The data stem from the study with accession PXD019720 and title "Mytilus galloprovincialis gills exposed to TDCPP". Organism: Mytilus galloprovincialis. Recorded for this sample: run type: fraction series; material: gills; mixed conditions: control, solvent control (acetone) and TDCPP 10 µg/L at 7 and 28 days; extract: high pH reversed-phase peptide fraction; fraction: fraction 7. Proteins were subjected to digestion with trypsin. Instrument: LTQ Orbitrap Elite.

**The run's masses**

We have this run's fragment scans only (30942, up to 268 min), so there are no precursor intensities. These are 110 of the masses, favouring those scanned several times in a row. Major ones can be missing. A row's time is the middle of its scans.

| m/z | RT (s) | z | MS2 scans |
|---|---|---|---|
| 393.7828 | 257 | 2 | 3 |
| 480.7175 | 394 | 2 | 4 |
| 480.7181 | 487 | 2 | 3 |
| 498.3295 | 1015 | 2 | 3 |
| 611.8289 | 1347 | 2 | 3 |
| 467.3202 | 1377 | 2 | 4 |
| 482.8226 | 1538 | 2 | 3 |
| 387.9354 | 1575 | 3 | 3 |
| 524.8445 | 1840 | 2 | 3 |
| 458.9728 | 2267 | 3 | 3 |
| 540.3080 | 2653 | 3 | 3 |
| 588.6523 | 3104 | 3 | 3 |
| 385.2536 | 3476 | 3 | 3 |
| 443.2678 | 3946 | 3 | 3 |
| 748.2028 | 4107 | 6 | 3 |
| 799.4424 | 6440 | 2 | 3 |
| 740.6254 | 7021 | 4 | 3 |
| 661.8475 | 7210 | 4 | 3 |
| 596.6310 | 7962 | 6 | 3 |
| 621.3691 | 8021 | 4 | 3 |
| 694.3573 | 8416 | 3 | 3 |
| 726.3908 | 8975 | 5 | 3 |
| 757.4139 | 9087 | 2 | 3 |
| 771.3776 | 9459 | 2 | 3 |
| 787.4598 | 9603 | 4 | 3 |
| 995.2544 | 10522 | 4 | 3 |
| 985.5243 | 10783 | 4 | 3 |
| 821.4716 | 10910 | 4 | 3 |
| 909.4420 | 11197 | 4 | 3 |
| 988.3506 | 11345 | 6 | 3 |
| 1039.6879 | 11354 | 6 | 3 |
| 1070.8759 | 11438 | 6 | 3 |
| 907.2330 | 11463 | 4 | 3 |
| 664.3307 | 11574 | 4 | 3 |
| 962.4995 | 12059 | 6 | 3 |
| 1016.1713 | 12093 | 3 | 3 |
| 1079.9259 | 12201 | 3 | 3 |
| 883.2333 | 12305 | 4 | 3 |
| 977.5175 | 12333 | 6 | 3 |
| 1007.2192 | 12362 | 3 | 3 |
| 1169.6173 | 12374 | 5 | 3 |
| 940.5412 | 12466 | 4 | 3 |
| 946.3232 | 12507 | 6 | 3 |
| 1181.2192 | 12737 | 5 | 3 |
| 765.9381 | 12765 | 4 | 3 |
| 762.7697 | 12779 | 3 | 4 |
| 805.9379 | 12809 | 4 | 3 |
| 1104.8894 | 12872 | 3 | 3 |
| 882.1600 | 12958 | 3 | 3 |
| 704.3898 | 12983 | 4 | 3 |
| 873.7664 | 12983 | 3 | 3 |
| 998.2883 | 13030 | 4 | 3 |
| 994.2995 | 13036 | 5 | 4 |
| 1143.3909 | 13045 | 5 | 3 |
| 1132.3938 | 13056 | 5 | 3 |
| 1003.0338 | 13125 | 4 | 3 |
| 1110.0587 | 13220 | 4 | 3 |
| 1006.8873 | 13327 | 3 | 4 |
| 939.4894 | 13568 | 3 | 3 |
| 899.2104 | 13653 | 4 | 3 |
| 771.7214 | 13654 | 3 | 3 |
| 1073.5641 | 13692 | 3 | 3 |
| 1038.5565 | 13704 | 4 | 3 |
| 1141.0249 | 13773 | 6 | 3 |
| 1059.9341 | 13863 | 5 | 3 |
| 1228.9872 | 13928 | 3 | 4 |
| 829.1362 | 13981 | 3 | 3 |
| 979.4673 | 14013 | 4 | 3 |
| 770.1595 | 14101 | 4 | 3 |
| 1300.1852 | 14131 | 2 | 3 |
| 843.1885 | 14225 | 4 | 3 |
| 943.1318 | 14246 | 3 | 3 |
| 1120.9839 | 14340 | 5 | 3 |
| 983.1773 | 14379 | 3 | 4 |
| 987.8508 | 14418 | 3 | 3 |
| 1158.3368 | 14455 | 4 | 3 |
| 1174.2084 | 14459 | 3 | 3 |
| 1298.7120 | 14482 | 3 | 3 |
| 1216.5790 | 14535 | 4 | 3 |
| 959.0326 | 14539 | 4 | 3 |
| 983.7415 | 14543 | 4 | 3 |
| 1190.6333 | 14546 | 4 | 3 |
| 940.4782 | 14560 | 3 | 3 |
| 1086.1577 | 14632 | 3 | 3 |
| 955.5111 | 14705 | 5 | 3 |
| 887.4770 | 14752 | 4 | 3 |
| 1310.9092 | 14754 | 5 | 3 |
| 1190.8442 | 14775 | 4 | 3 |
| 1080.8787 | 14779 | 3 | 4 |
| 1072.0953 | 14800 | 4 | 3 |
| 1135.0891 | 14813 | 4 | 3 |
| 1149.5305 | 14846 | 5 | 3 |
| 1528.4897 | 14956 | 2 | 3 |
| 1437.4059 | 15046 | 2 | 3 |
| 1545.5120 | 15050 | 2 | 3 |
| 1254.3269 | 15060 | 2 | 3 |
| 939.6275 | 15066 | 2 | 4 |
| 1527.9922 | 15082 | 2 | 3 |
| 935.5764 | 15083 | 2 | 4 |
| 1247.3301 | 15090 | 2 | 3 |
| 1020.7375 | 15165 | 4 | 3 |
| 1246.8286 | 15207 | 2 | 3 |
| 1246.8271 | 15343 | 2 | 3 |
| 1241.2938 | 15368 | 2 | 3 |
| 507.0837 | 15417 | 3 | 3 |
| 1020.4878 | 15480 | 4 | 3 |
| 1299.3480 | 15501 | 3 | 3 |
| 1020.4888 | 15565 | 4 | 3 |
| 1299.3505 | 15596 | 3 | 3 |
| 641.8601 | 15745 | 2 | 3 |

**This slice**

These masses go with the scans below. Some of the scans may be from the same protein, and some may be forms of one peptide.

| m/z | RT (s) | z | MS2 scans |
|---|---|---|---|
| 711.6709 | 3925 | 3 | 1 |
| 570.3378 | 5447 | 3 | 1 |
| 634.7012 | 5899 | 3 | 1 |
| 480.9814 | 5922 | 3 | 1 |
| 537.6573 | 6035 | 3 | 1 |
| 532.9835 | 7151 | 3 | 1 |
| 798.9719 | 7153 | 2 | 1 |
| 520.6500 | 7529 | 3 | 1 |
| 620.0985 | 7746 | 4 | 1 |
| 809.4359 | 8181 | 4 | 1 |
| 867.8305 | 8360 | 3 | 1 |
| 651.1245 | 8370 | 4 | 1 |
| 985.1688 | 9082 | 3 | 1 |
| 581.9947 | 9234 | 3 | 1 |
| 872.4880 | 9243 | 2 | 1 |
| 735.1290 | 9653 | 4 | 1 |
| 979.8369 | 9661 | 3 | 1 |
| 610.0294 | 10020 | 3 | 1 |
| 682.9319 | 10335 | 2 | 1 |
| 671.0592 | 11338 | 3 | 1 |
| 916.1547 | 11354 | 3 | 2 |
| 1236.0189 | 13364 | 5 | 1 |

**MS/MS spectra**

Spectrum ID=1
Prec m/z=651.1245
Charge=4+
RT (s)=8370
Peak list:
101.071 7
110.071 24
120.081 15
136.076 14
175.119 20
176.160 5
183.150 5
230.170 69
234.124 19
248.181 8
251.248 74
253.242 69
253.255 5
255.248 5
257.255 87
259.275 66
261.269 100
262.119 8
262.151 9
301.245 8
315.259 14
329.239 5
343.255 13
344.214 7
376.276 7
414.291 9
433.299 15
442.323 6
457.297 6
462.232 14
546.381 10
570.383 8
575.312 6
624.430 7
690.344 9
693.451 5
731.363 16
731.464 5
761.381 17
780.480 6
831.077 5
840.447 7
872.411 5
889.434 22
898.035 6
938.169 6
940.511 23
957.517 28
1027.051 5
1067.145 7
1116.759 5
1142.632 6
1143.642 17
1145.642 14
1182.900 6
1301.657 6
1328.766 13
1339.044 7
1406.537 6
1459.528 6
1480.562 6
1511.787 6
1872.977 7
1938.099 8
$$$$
Suggested sequence: [+229.1629]-VAFGK[+229.1629]PLAAQGTIQADIAESR, probability 0.90
Peak annotations:
mz,ion
230.17,cleaved tag
889.43,y8
175.12,y1
761.38,y7
120.08,imm F
462.23,y4
690.34,y6
262.15,y2
301.25,a1
101.07,imm Q
575.31,y5
329.24,b1
872.41,y8-NH3

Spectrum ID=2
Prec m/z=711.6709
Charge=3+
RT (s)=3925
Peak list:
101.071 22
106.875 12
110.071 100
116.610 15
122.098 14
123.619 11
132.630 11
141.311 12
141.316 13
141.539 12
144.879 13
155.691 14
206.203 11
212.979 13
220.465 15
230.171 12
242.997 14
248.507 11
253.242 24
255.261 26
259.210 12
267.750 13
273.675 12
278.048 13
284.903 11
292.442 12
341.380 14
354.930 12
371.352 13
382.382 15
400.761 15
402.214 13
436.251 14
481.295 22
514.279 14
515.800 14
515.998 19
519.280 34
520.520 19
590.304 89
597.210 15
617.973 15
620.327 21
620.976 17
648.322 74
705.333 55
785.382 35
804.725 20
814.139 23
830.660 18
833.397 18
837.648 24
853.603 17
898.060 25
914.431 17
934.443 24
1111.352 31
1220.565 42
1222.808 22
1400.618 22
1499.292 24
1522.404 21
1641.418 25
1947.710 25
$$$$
Suggested sequence: [+229.1629]-MASEHQTGQTQN[+0.9840]GNPFR, probability 0.99
Peak annotations:
mz,ion
110.07,imm H
590.30,y5
648.32,b4
705.33,y6
1220.57,y11
785.38,b5
519.28,b3
934.44,y8
101.07,imm Q
620.33,a4
833.40,y7
402.21,y3-NH3
230.17,cleaved tag

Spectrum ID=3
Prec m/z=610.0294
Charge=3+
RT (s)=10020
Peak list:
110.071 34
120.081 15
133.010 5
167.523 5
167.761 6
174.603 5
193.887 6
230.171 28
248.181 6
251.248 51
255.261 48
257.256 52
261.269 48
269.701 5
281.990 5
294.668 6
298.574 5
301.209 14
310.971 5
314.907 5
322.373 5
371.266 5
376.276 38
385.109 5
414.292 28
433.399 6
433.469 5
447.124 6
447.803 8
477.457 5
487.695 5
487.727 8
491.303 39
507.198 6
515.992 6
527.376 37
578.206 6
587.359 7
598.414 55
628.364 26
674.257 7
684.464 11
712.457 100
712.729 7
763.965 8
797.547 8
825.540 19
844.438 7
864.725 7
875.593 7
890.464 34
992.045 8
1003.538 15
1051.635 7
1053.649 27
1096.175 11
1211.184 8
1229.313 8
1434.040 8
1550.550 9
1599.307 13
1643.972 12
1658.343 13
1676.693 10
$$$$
Suggested sequence: [+229.1629]-AILANLIDFHDK[+229.1629], probability 0.99
Peak annotations:
mz,ion
712.46,b5
598.41,b4
491.30,y2
376.28,y1
527.38,b3
110.07,imm H
890.46,y5
414.29,b2
230.17,cleaved tag
1053.65,b8
628.36,y3
825.54,b6
120.08,imm F
1003.54,y6
301.21,b1
684.46,a5
797.55,a6

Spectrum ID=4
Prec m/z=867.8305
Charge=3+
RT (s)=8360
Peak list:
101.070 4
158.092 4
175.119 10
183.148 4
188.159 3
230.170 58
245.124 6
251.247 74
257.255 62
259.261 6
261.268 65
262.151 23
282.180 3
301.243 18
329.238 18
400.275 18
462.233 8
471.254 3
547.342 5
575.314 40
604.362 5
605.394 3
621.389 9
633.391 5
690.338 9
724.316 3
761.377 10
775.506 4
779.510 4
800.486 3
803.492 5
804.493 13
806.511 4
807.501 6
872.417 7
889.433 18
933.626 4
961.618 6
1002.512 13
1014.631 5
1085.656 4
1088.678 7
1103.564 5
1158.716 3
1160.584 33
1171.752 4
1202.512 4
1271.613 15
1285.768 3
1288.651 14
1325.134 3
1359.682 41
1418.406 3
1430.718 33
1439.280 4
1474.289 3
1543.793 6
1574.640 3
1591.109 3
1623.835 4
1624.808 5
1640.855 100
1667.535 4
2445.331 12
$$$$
Same neutral mass as scan 1, at another charge and at about the same time. Recurring here: scan 1's b1, y1, y2, y4, y5, y6, y7 and y8.
Suggested sequence: [+229.1629]-VAFGK[+229.1629]PLAAQGTIQADIAESR, probability 0.99
Peak annotations:
mz,ion
1640.86,y16
230.17,cleaved tag
1359.68,y13
575.31,y5
1160.58,y11
1430.72,y14
262.15,y2
400.28,b2
301.24,a1
889.43,y8
329.24,b1
1271.61,y12-NH3
1288.65,y12
1002.51,y9
761.38,y7
175.12,y1
690.34,y6
462.23,y4
872.42,y8-NH3
961.62,b5
1543.79,y15
245.12,y2-NH3
633.39,int(AFGK[+229.1629])
1103.56,y10
604.36,b4
547.34,b3
101.07,imm Q
933.63,a5
1623.84,y16-NH3
158.09,y1-NH3
1171.75,b7
800.49,b12++
282.18,int(PLA)

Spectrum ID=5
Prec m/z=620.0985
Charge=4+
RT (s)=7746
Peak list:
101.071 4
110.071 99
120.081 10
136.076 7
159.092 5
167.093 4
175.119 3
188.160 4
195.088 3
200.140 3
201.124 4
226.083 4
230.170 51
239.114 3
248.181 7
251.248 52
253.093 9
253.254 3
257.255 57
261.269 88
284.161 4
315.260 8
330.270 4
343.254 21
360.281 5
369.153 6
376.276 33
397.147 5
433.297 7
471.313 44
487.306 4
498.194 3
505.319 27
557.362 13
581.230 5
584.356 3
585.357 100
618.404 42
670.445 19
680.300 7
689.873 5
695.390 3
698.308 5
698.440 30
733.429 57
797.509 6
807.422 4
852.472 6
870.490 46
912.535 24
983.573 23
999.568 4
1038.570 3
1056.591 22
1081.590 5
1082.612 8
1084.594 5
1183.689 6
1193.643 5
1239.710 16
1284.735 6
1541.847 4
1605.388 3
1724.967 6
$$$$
Suggested sequence: [+229.1629]-LQNIVDSGHTTVIHDLEK[+229.1629], probability 0.99
Peak annotations:
mz,ion
585.36,b3
110.07,imm H
733.43,y4
230.17,cleaved tag
870.49,y5
471.31,b2
618.40,y3
376.28,y1
698.44,b4
505.32,y2
912.54,b6
983.57,y6
1056.59,b8
343.25,b1
670.45,a4
557.36,a3
253.09,int(HD)
315.26,a1
1183.69,y8
1284.74,y9
797.51,b5
852.47,y5-H2O
1193.64,b9
397.15,int(DSGH)
999.57,b7
487.31,y2-H2O
167.09,int(GH-CO)
201.12,int(TV)
101.07,imm Q
195.09,int(GH)
239.11,int(HT)
1038.57,b8-H2O

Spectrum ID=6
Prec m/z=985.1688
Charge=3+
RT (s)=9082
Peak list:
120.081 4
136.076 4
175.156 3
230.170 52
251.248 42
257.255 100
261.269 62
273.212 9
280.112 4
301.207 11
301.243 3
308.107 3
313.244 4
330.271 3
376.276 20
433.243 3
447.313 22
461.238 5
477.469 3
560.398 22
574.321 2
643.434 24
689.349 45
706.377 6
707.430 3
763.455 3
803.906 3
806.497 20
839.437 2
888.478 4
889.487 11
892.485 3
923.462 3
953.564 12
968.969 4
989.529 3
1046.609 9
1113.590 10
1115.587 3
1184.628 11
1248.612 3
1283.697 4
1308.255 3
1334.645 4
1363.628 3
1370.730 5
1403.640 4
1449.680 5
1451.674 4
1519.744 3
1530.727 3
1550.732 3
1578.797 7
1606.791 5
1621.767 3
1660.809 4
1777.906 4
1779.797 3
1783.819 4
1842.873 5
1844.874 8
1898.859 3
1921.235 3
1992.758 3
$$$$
Suggested sequence: [+229.1629]-AC[+57.0215]LDK[+229.1629]PSC[+57.0215]ESVAC[+57.0215]FYM[+15.9949]LAK[+229.1629], probability 0.99
Peak annotations:
mz,ion
230.17,cleaved tag
689.35,b4
643.43,y4-CH4SO
560.40,y3
447.31,y2
806.50,y5-CH4SO
376.28,y1
953.56,y6-CH4SO
301.21,b1
1184.63,y8-CH4SO
1113.59,y7-CH4SO
1046.61,b5
273.21,a1
1578.80,a10
1606.79,b10
1370.73,y10-CH4SO
461.24,b2
120.08,imm F
1283.70,y9-CH4SO
136.08,imm Y
968.97,b13++
707.43,y4
433.24,a2
803.91,b10++
574.32,b3

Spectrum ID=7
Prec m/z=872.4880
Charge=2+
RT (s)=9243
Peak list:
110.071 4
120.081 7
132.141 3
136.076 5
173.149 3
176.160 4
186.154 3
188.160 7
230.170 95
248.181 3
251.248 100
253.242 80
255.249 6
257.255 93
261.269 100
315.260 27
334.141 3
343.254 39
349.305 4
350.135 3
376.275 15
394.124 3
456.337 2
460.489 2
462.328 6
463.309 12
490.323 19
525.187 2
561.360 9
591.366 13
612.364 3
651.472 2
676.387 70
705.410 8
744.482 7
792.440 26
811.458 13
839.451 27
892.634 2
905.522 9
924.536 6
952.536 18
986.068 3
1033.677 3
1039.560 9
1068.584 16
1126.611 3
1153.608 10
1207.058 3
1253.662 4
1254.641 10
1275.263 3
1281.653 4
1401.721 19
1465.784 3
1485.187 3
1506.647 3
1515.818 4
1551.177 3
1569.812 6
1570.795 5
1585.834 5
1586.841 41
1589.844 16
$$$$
Suggested sequence: [+229.1629]-LFADYLSNQSK[+229.1629], probability 0.99
Peak annotations:
mz,ion
230.17,cleaved tag
676.39,b4
343.25,b1
839.45,b5
315.26,a1
792.44,y5
1401.72,y10
490.32,b2
952.54,b6
1068.58,y7
376.28,y1
591.37,y3
811.46,a5
463.31,y2
1153.61,b8
905.52,y6
1039.56,b7
561.36,b3
705.41,y4
120.08,imm F
924.54,a6
462.33,a2
136.08,imm Y
334.14,int(FAD)
350.14,int(ADY)

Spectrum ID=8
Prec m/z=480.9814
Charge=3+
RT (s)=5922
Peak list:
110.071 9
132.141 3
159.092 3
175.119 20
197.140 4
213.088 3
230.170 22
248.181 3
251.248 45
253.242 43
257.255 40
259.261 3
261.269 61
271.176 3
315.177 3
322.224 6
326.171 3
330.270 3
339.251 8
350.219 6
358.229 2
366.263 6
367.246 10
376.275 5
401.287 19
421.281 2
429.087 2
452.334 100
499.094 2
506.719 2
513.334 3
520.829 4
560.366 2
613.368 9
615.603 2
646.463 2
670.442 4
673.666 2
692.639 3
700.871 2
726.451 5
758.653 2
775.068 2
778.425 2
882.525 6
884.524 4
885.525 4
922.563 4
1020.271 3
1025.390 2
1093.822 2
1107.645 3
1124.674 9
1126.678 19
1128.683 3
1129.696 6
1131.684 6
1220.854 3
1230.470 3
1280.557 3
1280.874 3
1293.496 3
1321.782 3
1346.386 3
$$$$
Suggested sequence: [+229.1629]-QK[+229.1629]LPDLIR, probability 0.90
Peak annotations:
mz,ion
230.17,cleaved tag
175.12,y1
401.29,y3
613.37,y5
726.45,y6
520.83,b5++
271.18,y2-NH3
358.23,b1

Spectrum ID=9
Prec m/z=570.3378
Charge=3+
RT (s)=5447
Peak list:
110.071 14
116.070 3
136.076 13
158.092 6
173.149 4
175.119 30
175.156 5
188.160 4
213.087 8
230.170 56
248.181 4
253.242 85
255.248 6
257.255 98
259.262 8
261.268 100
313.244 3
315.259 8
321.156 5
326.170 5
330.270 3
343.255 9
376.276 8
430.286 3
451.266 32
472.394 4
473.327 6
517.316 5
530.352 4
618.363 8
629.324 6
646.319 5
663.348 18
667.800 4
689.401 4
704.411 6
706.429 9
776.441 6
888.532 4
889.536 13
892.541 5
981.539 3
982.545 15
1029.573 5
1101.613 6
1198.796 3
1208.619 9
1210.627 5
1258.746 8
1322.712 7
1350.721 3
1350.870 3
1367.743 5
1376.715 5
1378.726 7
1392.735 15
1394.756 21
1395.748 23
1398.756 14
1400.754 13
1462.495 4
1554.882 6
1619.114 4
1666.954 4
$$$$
Suggested sequence: [+229.1629]-LSSTAK[+229.1629]PDLYR, probability 0.99
Peak annotations:
mz,ion
230.17,cleaved tag
451.27,y3
175.12,y1
663.35,y5
136.08,imm Y
343.26,b1
618.36,b4
1258.75,b8
315.26,a1
158.09,y1-NH3
321.16,y2-NH3
646.32,y5-NH3
517.32,b3
689.40,b5
430.29,b2

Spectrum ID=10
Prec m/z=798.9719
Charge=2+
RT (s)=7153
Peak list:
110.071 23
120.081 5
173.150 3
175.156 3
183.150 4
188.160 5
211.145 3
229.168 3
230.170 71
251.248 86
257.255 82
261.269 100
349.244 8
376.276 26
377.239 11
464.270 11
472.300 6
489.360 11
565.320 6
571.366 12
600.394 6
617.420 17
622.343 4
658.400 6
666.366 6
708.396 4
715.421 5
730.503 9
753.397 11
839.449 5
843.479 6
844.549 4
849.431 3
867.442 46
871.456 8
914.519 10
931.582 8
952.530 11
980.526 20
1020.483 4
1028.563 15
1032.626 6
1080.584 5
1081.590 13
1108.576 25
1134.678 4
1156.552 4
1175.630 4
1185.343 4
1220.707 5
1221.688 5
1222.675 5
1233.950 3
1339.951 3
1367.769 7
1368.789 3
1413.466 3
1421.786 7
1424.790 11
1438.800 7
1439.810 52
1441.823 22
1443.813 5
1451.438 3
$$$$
Suggested sequence: [+229.1629]-FSTTSNIQLK[+229.1629], probability 0.99
Peak annotations:
mz,ion
230.17,cleaved tag
867.44,b6
376.28,y1
1108.58,b8
980.53,b7
617.42,y3
952.53,a7
753.40,b5
377.24,b1
489.36,y2
464.27,b2
730.50,y4
349.24,a1
931.58,y6
600.39,y3-NH3
565.32,b3
666.37,b4
1032.63,y7
839.45,a6
120.08,imm F
1220.71,y9
1080.58,a8
844.55,y5
849.43,b6-H2O
Apparently also in the isolation window: [+229.1629]-ELVSGQANFHPIYTAC[+57.0215]K[+229.1629] [z=3] - b2 472.30, b3 571.37, b4 658.40, y4 708.40, b5 715.42, b6 843.48, y5 871.46, b7 914.52, b8 1028.56, y7 1081.59, b9 1175.63

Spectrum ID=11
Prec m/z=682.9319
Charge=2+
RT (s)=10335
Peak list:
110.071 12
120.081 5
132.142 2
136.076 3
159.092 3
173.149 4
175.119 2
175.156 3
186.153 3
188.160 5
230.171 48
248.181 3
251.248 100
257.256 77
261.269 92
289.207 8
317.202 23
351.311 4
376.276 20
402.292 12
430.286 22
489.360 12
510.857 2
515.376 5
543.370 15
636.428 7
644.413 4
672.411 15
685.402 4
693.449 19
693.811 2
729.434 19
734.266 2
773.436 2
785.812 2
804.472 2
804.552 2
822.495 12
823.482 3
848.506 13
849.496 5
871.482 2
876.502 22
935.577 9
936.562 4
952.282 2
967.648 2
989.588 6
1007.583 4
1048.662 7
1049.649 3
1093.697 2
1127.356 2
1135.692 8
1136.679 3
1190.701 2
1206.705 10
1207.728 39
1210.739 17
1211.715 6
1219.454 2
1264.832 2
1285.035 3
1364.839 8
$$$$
Suggested sequence: [+229.1629]-SLLEGFLK[+229.1629], probability 0.99
Peak annotations:
mz,ion
230.17,cleaved tag
317.20,b1
876.50,b6
430.29,b2
376.28,y1
693.45,y4
729.43,b5
543.37,b3
672.41,b4
848.51,a6
489.36,y2
402.29,a2
822.50,y5
935.58,y6
289.21,a1
636.43,y3
1048.66,y7
989.59,b7
515.38,a3
120.08,imm F

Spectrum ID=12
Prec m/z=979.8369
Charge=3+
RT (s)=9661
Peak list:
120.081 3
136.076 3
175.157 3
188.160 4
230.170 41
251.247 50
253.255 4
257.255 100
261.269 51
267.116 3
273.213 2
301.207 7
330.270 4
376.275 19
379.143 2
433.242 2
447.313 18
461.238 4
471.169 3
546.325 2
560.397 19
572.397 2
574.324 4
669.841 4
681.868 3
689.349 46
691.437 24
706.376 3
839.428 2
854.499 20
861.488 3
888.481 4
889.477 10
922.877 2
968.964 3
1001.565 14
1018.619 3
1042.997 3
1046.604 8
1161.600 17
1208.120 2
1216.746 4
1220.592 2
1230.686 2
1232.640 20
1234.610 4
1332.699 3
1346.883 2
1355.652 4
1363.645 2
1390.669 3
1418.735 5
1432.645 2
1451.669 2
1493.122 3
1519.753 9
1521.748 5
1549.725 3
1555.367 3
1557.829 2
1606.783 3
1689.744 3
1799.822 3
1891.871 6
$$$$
Relative to scan 6, the neutral mass is about 16.00 Da lighter. Shared peaks include that scan's b3, b4, b5, b10, b13++, y1, y2 and y3. Moved by the same mass: that scan's y4 to 691.44.
Suggested sequence: [+229.1629]-AC[+57.0215]LDK[+229.1629]PSC[+57.0215]ESVAC[+57.0215]FYMLAK[+229.1629], probability 0.99
Peak annotations:
mz,ion
689.35,b4
230.17,cleaved tag
691.44,y4
1232.64,y8
854.50,y5
376.28,y1
560.40,y3
447.31,y2
1161.60,y7
1001.57,y6
1519.75,b9
1046.60,b5
301.21,b1
1891.87,y14
1418.74,y10
461.24,b2
574.32,b3
136.08,imm Y
968.96,b13++
120.08,imm F
1606.78,b10
471.17,int(C[+57.0215]FY)
433.24,a2
379.14,int(AC[+57.0215]F)
1230.69,b7
273.21,a1
546.33,a3

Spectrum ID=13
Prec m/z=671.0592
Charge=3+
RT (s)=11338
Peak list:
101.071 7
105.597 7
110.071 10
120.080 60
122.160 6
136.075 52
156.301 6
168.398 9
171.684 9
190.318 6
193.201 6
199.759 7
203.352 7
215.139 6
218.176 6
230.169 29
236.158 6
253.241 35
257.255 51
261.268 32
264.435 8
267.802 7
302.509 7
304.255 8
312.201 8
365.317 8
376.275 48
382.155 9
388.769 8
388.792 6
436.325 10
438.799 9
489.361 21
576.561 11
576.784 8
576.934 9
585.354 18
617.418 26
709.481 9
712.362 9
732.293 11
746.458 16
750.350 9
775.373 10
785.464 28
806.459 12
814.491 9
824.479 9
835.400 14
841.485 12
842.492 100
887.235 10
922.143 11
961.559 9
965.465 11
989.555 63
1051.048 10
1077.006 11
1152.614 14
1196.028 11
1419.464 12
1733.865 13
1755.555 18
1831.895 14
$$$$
Suggested sequence: [+229.1629]-VQQSLGFYLEQLK[+229.1629], probability 0.99
Peak annotations:
mz,ion
842.49,b6
989.56,b7
120.08,imm F
136.08,imm Y
376.28,y1
230.17,cleaved tag
785.46,b5
617.42,y3
489.36,y2
585.35,b3
746.46,y4
1152.61,b8
961.56,a7
814.49,a6
824.48,b6-H2O
101.07,imm Q

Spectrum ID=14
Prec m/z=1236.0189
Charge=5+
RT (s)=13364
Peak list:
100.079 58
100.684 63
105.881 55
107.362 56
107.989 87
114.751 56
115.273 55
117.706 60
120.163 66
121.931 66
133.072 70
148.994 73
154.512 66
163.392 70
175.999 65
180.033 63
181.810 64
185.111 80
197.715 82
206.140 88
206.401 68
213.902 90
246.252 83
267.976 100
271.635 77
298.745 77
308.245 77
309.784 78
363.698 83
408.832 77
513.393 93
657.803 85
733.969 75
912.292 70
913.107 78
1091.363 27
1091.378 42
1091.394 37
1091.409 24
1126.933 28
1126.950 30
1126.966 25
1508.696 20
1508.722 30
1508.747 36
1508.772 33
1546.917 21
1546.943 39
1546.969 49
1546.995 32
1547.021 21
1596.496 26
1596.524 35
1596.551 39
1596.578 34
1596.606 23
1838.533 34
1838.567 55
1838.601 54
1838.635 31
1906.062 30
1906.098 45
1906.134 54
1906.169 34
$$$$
Suggested sequence: unassigned

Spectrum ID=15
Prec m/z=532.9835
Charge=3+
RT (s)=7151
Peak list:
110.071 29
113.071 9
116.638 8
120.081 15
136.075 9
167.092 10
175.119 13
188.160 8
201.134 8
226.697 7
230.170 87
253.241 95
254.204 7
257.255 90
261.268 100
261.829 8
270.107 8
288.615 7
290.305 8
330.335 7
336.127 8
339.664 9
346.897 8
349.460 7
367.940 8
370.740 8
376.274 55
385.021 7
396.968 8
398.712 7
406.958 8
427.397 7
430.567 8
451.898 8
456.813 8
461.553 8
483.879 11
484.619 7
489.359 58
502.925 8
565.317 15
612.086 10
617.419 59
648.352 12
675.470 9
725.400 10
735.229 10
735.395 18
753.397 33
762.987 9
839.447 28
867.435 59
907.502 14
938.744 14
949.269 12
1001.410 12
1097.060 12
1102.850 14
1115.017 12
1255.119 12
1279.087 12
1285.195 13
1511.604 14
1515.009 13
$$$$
Same neutral mass as scan 10, at another charge and at about the same time. Shared peaks include scan 10's b3, b5, b6, y1, y2 and y3.
Suggested sequence: [+229.1629]-FSTTSNIQLK[+229.1629], probability 0.99
Peak annotations:
mz,ion
230.17,cleaved tag
617.42,y3
867.44,b6
489.36,y2
376.27,y1
753.40,b5
839.45,a6
565.32,b3
120.08,imm F
648.35,b4-H2O
725.40,a5

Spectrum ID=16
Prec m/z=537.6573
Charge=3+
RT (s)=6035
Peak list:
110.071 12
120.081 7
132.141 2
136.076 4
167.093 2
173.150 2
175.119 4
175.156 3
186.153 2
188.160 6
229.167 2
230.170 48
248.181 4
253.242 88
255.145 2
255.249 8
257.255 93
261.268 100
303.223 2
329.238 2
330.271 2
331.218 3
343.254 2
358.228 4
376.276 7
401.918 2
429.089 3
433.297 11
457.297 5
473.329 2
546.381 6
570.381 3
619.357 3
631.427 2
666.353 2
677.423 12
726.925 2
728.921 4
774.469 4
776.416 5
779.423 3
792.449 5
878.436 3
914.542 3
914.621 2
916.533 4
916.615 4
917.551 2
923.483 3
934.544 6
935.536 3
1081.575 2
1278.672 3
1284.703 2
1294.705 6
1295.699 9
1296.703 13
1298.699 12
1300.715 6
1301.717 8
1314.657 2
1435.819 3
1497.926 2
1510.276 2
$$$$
Suggested sequence: [+229.1629]-TK[+229.1629]MDMLGK[+229.1629], probability 0.90
Peak annotations:
mz,ion
230.17,cleaved tag
677.42,y4
433.30,y2
376.28,y1
934.54,b4
546.38,y3
792.45,y5
916.53,b4-H2O
923.48,y6
331.22,b1
303.22,a1

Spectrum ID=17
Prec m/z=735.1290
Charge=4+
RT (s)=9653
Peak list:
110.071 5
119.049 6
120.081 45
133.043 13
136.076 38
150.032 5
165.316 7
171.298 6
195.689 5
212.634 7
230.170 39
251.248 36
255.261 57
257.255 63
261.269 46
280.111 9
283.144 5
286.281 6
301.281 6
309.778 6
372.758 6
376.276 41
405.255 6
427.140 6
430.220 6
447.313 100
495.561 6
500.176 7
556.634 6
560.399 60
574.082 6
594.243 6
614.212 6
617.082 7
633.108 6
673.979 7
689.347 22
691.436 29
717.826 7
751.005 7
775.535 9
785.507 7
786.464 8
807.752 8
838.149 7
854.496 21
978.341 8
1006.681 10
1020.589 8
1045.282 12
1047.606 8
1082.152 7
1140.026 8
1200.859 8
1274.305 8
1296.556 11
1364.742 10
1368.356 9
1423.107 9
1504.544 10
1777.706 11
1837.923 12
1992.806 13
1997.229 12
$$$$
The same neutral mass as scan 12, at another charge and at about the same time. Shared peaks include scan 12's b4, y1, y2, y3, y4 and y5.
Suggested sequence: [+229.1629]-AC[+57.0215]LDK[+229.1629]PSC[+57.0215]ESVAC[+57.0215]FYMLAK[+229.1629], probability 0.90
Peak annotations:
mz,ion
447.31,y2
560.40,y3
120.08,imm F
376.28,y1
230.17,cleaved tag
136.08,imm Y
691.44,y4
689.35,b4
854.50,y5
133.04,imm C(cam)

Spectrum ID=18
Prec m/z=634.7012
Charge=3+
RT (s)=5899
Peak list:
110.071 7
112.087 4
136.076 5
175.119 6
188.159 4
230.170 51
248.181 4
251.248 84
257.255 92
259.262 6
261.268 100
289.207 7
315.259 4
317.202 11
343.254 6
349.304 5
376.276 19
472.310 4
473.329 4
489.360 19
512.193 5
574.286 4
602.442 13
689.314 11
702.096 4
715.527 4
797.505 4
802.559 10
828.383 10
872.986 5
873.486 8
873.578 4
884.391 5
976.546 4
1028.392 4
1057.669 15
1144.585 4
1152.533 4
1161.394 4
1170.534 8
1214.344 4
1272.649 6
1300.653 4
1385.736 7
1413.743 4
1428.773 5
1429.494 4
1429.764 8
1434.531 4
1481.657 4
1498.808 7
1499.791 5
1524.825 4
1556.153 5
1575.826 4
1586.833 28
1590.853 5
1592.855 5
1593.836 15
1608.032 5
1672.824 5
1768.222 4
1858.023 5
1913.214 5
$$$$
Suggested sequence: [+229.1629]-SPC[+57.0215]DRPSASILIK[+229.1629], probability 0.99
Peak annotations:
mz,ion
230.17,cleaved tag
376.28,y1
489.36,y2
602.44,y3
317.20,b1
689.31,b4
802.56,y5
828.38,b5-NH3
1170.53,b9-NH3
1385.74,a11
289.21,a1
1272.65,a10
574.29,b3
715.53,y4
1413.74,b11
1300.65,b10
472.31,y7-NH3++
112.09,imm R-NH3

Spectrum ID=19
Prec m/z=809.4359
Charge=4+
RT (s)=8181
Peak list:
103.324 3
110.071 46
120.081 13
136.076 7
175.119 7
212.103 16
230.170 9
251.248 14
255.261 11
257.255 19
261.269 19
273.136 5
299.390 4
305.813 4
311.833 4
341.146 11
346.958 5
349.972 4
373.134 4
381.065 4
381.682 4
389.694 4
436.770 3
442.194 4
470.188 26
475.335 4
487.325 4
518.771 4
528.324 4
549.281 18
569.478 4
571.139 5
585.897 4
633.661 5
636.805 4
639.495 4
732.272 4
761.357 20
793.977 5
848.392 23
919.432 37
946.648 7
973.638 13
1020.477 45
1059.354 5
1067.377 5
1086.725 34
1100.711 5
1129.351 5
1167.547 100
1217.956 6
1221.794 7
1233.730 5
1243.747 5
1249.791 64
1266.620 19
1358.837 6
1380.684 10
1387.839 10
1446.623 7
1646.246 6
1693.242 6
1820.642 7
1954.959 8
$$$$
Suggested sequence: [+229.1629]-K[+229.1629]VTSVIYHPNEELVFTASPDC[+57.0215]TIR, probability 0.90
Peak annotations:
mz,ion
1167.55,y10
1249.79,b7
110.07,imm H
1020.48,y9
919.43,y8
1086.73,b6
470.19,int(PNEE)
848.39,y7
761.36,y6
1266.62,y11
549.28,y4
212.10,int(PN)
120.08,imm F
973.64,b5
341.15,int(PNE)
230.17,cleaved tag
175.12,y1
136.08,imm Y
1221.79,a7
373.13,int(NEE)
487.33,b5++

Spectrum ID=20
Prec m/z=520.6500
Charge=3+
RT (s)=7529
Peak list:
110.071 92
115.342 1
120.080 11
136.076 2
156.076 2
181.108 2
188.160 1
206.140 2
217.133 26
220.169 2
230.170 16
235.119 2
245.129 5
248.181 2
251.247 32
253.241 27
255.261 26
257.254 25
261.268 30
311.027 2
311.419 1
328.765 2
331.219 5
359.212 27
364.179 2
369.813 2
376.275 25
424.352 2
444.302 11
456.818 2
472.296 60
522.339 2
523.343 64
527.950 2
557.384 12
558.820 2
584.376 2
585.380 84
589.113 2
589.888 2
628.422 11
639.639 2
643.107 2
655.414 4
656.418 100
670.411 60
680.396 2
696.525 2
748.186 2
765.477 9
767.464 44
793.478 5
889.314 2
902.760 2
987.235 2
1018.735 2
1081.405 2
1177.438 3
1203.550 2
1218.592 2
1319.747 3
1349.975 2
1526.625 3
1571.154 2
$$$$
Suggested sequence: [+229.1629]-EIIAHPFFK[+229.1629], probability 0.99
Peak annotations:
mz,ion
656.42,b4
110.07,imm H
585.38,b3
523.34,y2
670.41,y3
472.30,b2
767.46,y4
359.21,b1
217.13,int(PF-CO)
376.28,y1
230.17,cleaved tag
557.38,a3
120.08,imm F
444.30,a2
628.42,a4
765.48,a5
793.48,b5
331.22,a1
245.13,int(PF)
235.12,int(HP)

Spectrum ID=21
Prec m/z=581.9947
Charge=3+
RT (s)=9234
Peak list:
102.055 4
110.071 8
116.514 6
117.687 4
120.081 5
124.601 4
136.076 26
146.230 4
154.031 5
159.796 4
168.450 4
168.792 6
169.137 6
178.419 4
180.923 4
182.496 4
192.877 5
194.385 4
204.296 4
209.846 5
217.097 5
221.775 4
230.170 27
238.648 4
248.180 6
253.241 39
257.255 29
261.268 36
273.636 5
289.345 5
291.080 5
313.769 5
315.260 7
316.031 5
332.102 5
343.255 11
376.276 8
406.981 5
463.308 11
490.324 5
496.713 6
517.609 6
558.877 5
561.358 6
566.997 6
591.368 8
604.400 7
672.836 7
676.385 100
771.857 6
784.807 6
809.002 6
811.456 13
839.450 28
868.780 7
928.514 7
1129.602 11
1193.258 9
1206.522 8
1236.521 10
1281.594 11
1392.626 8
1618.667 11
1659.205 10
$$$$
Same neutral mass as scan 7, in a different charge state and at about the same time. Shared peaks include scan 7's b1, b2, b3, b4, b5, y1, y2 and y3.
Suggested sequence: [+229.1629]-LFADYLSNQSK[+229.1629], probability 0.99
Peak annotations:
mz,ion
676.39,b4
839.45,b5
230.17,cleaved tag
136.08,imm Y
811.46,a5
463.31,y2
343.26,b1
591.37,y3
376.28,y1
315.26,a1
561.36,b3
490.32,b2
120.08,imm F

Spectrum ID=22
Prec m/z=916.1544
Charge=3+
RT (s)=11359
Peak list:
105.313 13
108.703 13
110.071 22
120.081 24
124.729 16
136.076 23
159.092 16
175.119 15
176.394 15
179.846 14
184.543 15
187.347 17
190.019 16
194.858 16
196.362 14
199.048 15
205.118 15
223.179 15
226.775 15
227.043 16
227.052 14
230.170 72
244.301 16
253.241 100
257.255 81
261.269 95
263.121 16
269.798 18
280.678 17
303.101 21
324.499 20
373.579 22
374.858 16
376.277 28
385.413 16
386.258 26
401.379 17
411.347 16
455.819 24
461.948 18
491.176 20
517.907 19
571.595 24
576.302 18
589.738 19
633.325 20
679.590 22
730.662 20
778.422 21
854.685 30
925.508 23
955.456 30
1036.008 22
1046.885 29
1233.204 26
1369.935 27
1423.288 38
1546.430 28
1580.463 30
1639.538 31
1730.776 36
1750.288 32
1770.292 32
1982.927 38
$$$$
Suggested sequence: none found

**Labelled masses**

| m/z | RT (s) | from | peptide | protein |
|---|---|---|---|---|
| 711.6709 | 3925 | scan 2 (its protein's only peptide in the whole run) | [+229.1629]-MASEHQTGQTQN[+0.9840]GNPFR | Solute carrier family 3 (Neutral and basic amino acid transporter), member 1 (A0A8B6GU17) (rests on one peptide) |
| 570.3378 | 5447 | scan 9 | [+229.1629]-LSSTAK[+229.1629]PDLYR | Uncharacterized protein (A0A8B6GGX9) |
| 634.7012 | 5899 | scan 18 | [+229.1629]-SPC[+57.0215]DRPSASILIK[+229.1629] | non-specific serine/threonine protein kinase (A0A8B6HGB4) |
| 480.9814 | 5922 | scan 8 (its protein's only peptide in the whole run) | [+229.1629]-QK[+229.1629]LPDLIR | CNOT1 (A0A8B6F080) (rests on one peptide) |
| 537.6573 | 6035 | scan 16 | [+229.1629]-TK[+229.1629]MDMLGK[+229.1629] | PLAT domain-containing protein (A0A8B6GGR0) |
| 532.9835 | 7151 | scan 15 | [+229.1629]-FSTTSNIQLK[+229.1629] | Coatomer subunit delta (A0A8B6E248) |
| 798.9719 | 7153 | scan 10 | [+229.1629]-FSTTSNIQLK[+229.1629] | Coatomer subunit delta (A0A8B6E248) |
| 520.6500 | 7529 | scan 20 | [+229.1629]-EIIAHPFFK[+229.1629] | ATP-binding cassette, subfamily A (ABC1), member 1 (A0A8B6F162) |
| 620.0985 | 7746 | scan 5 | [+229.1629]-LQNIVDSGHTTVIHDLEK[+229.1629] | Uncharacterized protein (A0A8B6GGX9) |
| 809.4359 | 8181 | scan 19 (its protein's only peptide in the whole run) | [+229.1629]-K[+229.1629]VTSVIYHPNEELVFTASPDC[+57.0215]TIR | Pre-mRNA-processing factor 19 (A0A8B6DEU6) (rests on one peptide) |
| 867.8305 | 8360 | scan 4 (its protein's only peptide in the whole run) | [+229.1629]-VAFGK[+229.1629]PLAAQGTIQADIAESR | Acyl-CoA dehydrogenase family member 10 (A0A8B6H501) (rests on one peptide) |
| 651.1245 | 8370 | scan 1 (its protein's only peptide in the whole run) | [+229.1629]-VAFGK[+229.1629]PLAAQGTIQADIAESR | Acyl-CoA dehydrogenase family member 10 (A0A8B6H501) (rests on one peptide) |
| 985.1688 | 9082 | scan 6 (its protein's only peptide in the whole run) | [+229.1629]-AC[+57.0215]LDK[+229.1629]PSC[+57.0215]ESVAC[+57.0215]FYM[+15.9949]LAK[+229.1629] | Uncharacterized protein (A0A8B6H9Y8) (rests on one peptide) |
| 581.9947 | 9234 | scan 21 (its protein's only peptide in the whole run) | [+229.1629]-LFADYLSNQSK[+229.1629] | Coatomer subunit epsilon (A0A8B6C541) (rests on one peptide) |
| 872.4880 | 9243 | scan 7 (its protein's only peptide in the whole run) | [+229.1629]-LFADYLSNQSK[+229.1629] | Coatomer subunit epsilon (A0A8B6C541) (rests on one peptide) |
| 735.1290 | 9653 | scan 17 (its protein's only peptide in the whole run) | [+229.1629]-AC[+57.0215]LDK[+229.1629]PSC[+57.0215]ESVAC[+57.0215]FYMLAK[+229.1629] | Uncharacterized protein (A0A8B6H9Y8) (rests on one peptide) |
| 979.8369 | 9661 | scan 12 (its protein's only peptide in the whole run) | [+229.1629]-AC[+57.0215]LDK[+229.1629]PSC[+57.0215]ESVAC[+57.0215]FYMLAK[+229.1629] | Uncharacterized protein (A0A8B6H9Y8) (rests on one peptide) |
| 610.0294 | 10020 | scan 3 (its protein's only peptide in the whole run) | [+229.1629]-AILANLIDFHDK[+229.1629] | type I protein arginine methyltransferase (A0A8B6FWG7) (rests on one peptide) |
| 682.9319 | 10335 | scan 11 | [+229.1629]-SLLEGFLK[+229.1629] | ATP-binding cassette, subfamily A (ABC1), member 1 (A0A8B6F162) |
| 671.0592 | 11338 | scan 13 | [+229.1629]-VQQSLGFYLEQLK[+229.1629] | Enoyl-CoA delta isomerase 1, mitochondrial (A0A8B6DKX6) |
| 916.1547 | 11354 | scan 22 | unknown | - |
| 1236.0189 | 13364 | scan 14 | unknown | - |

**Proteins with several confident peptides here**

- Scans 5 and 9: 2 peptides of Uncharacterized protein (MGAL_10B072946, A0A8B6GGX9). These scans cover residues 483-500 and 536-546 of its 740 residues.
- Scans 11 and 20: 2 peptides of ATP-binding cassette, subfamily A (ABC1), member 1 (MGAL_10B083528, A0A8B6F162). These scans cover residues 37-44 and 60-68 of its 3448 residues.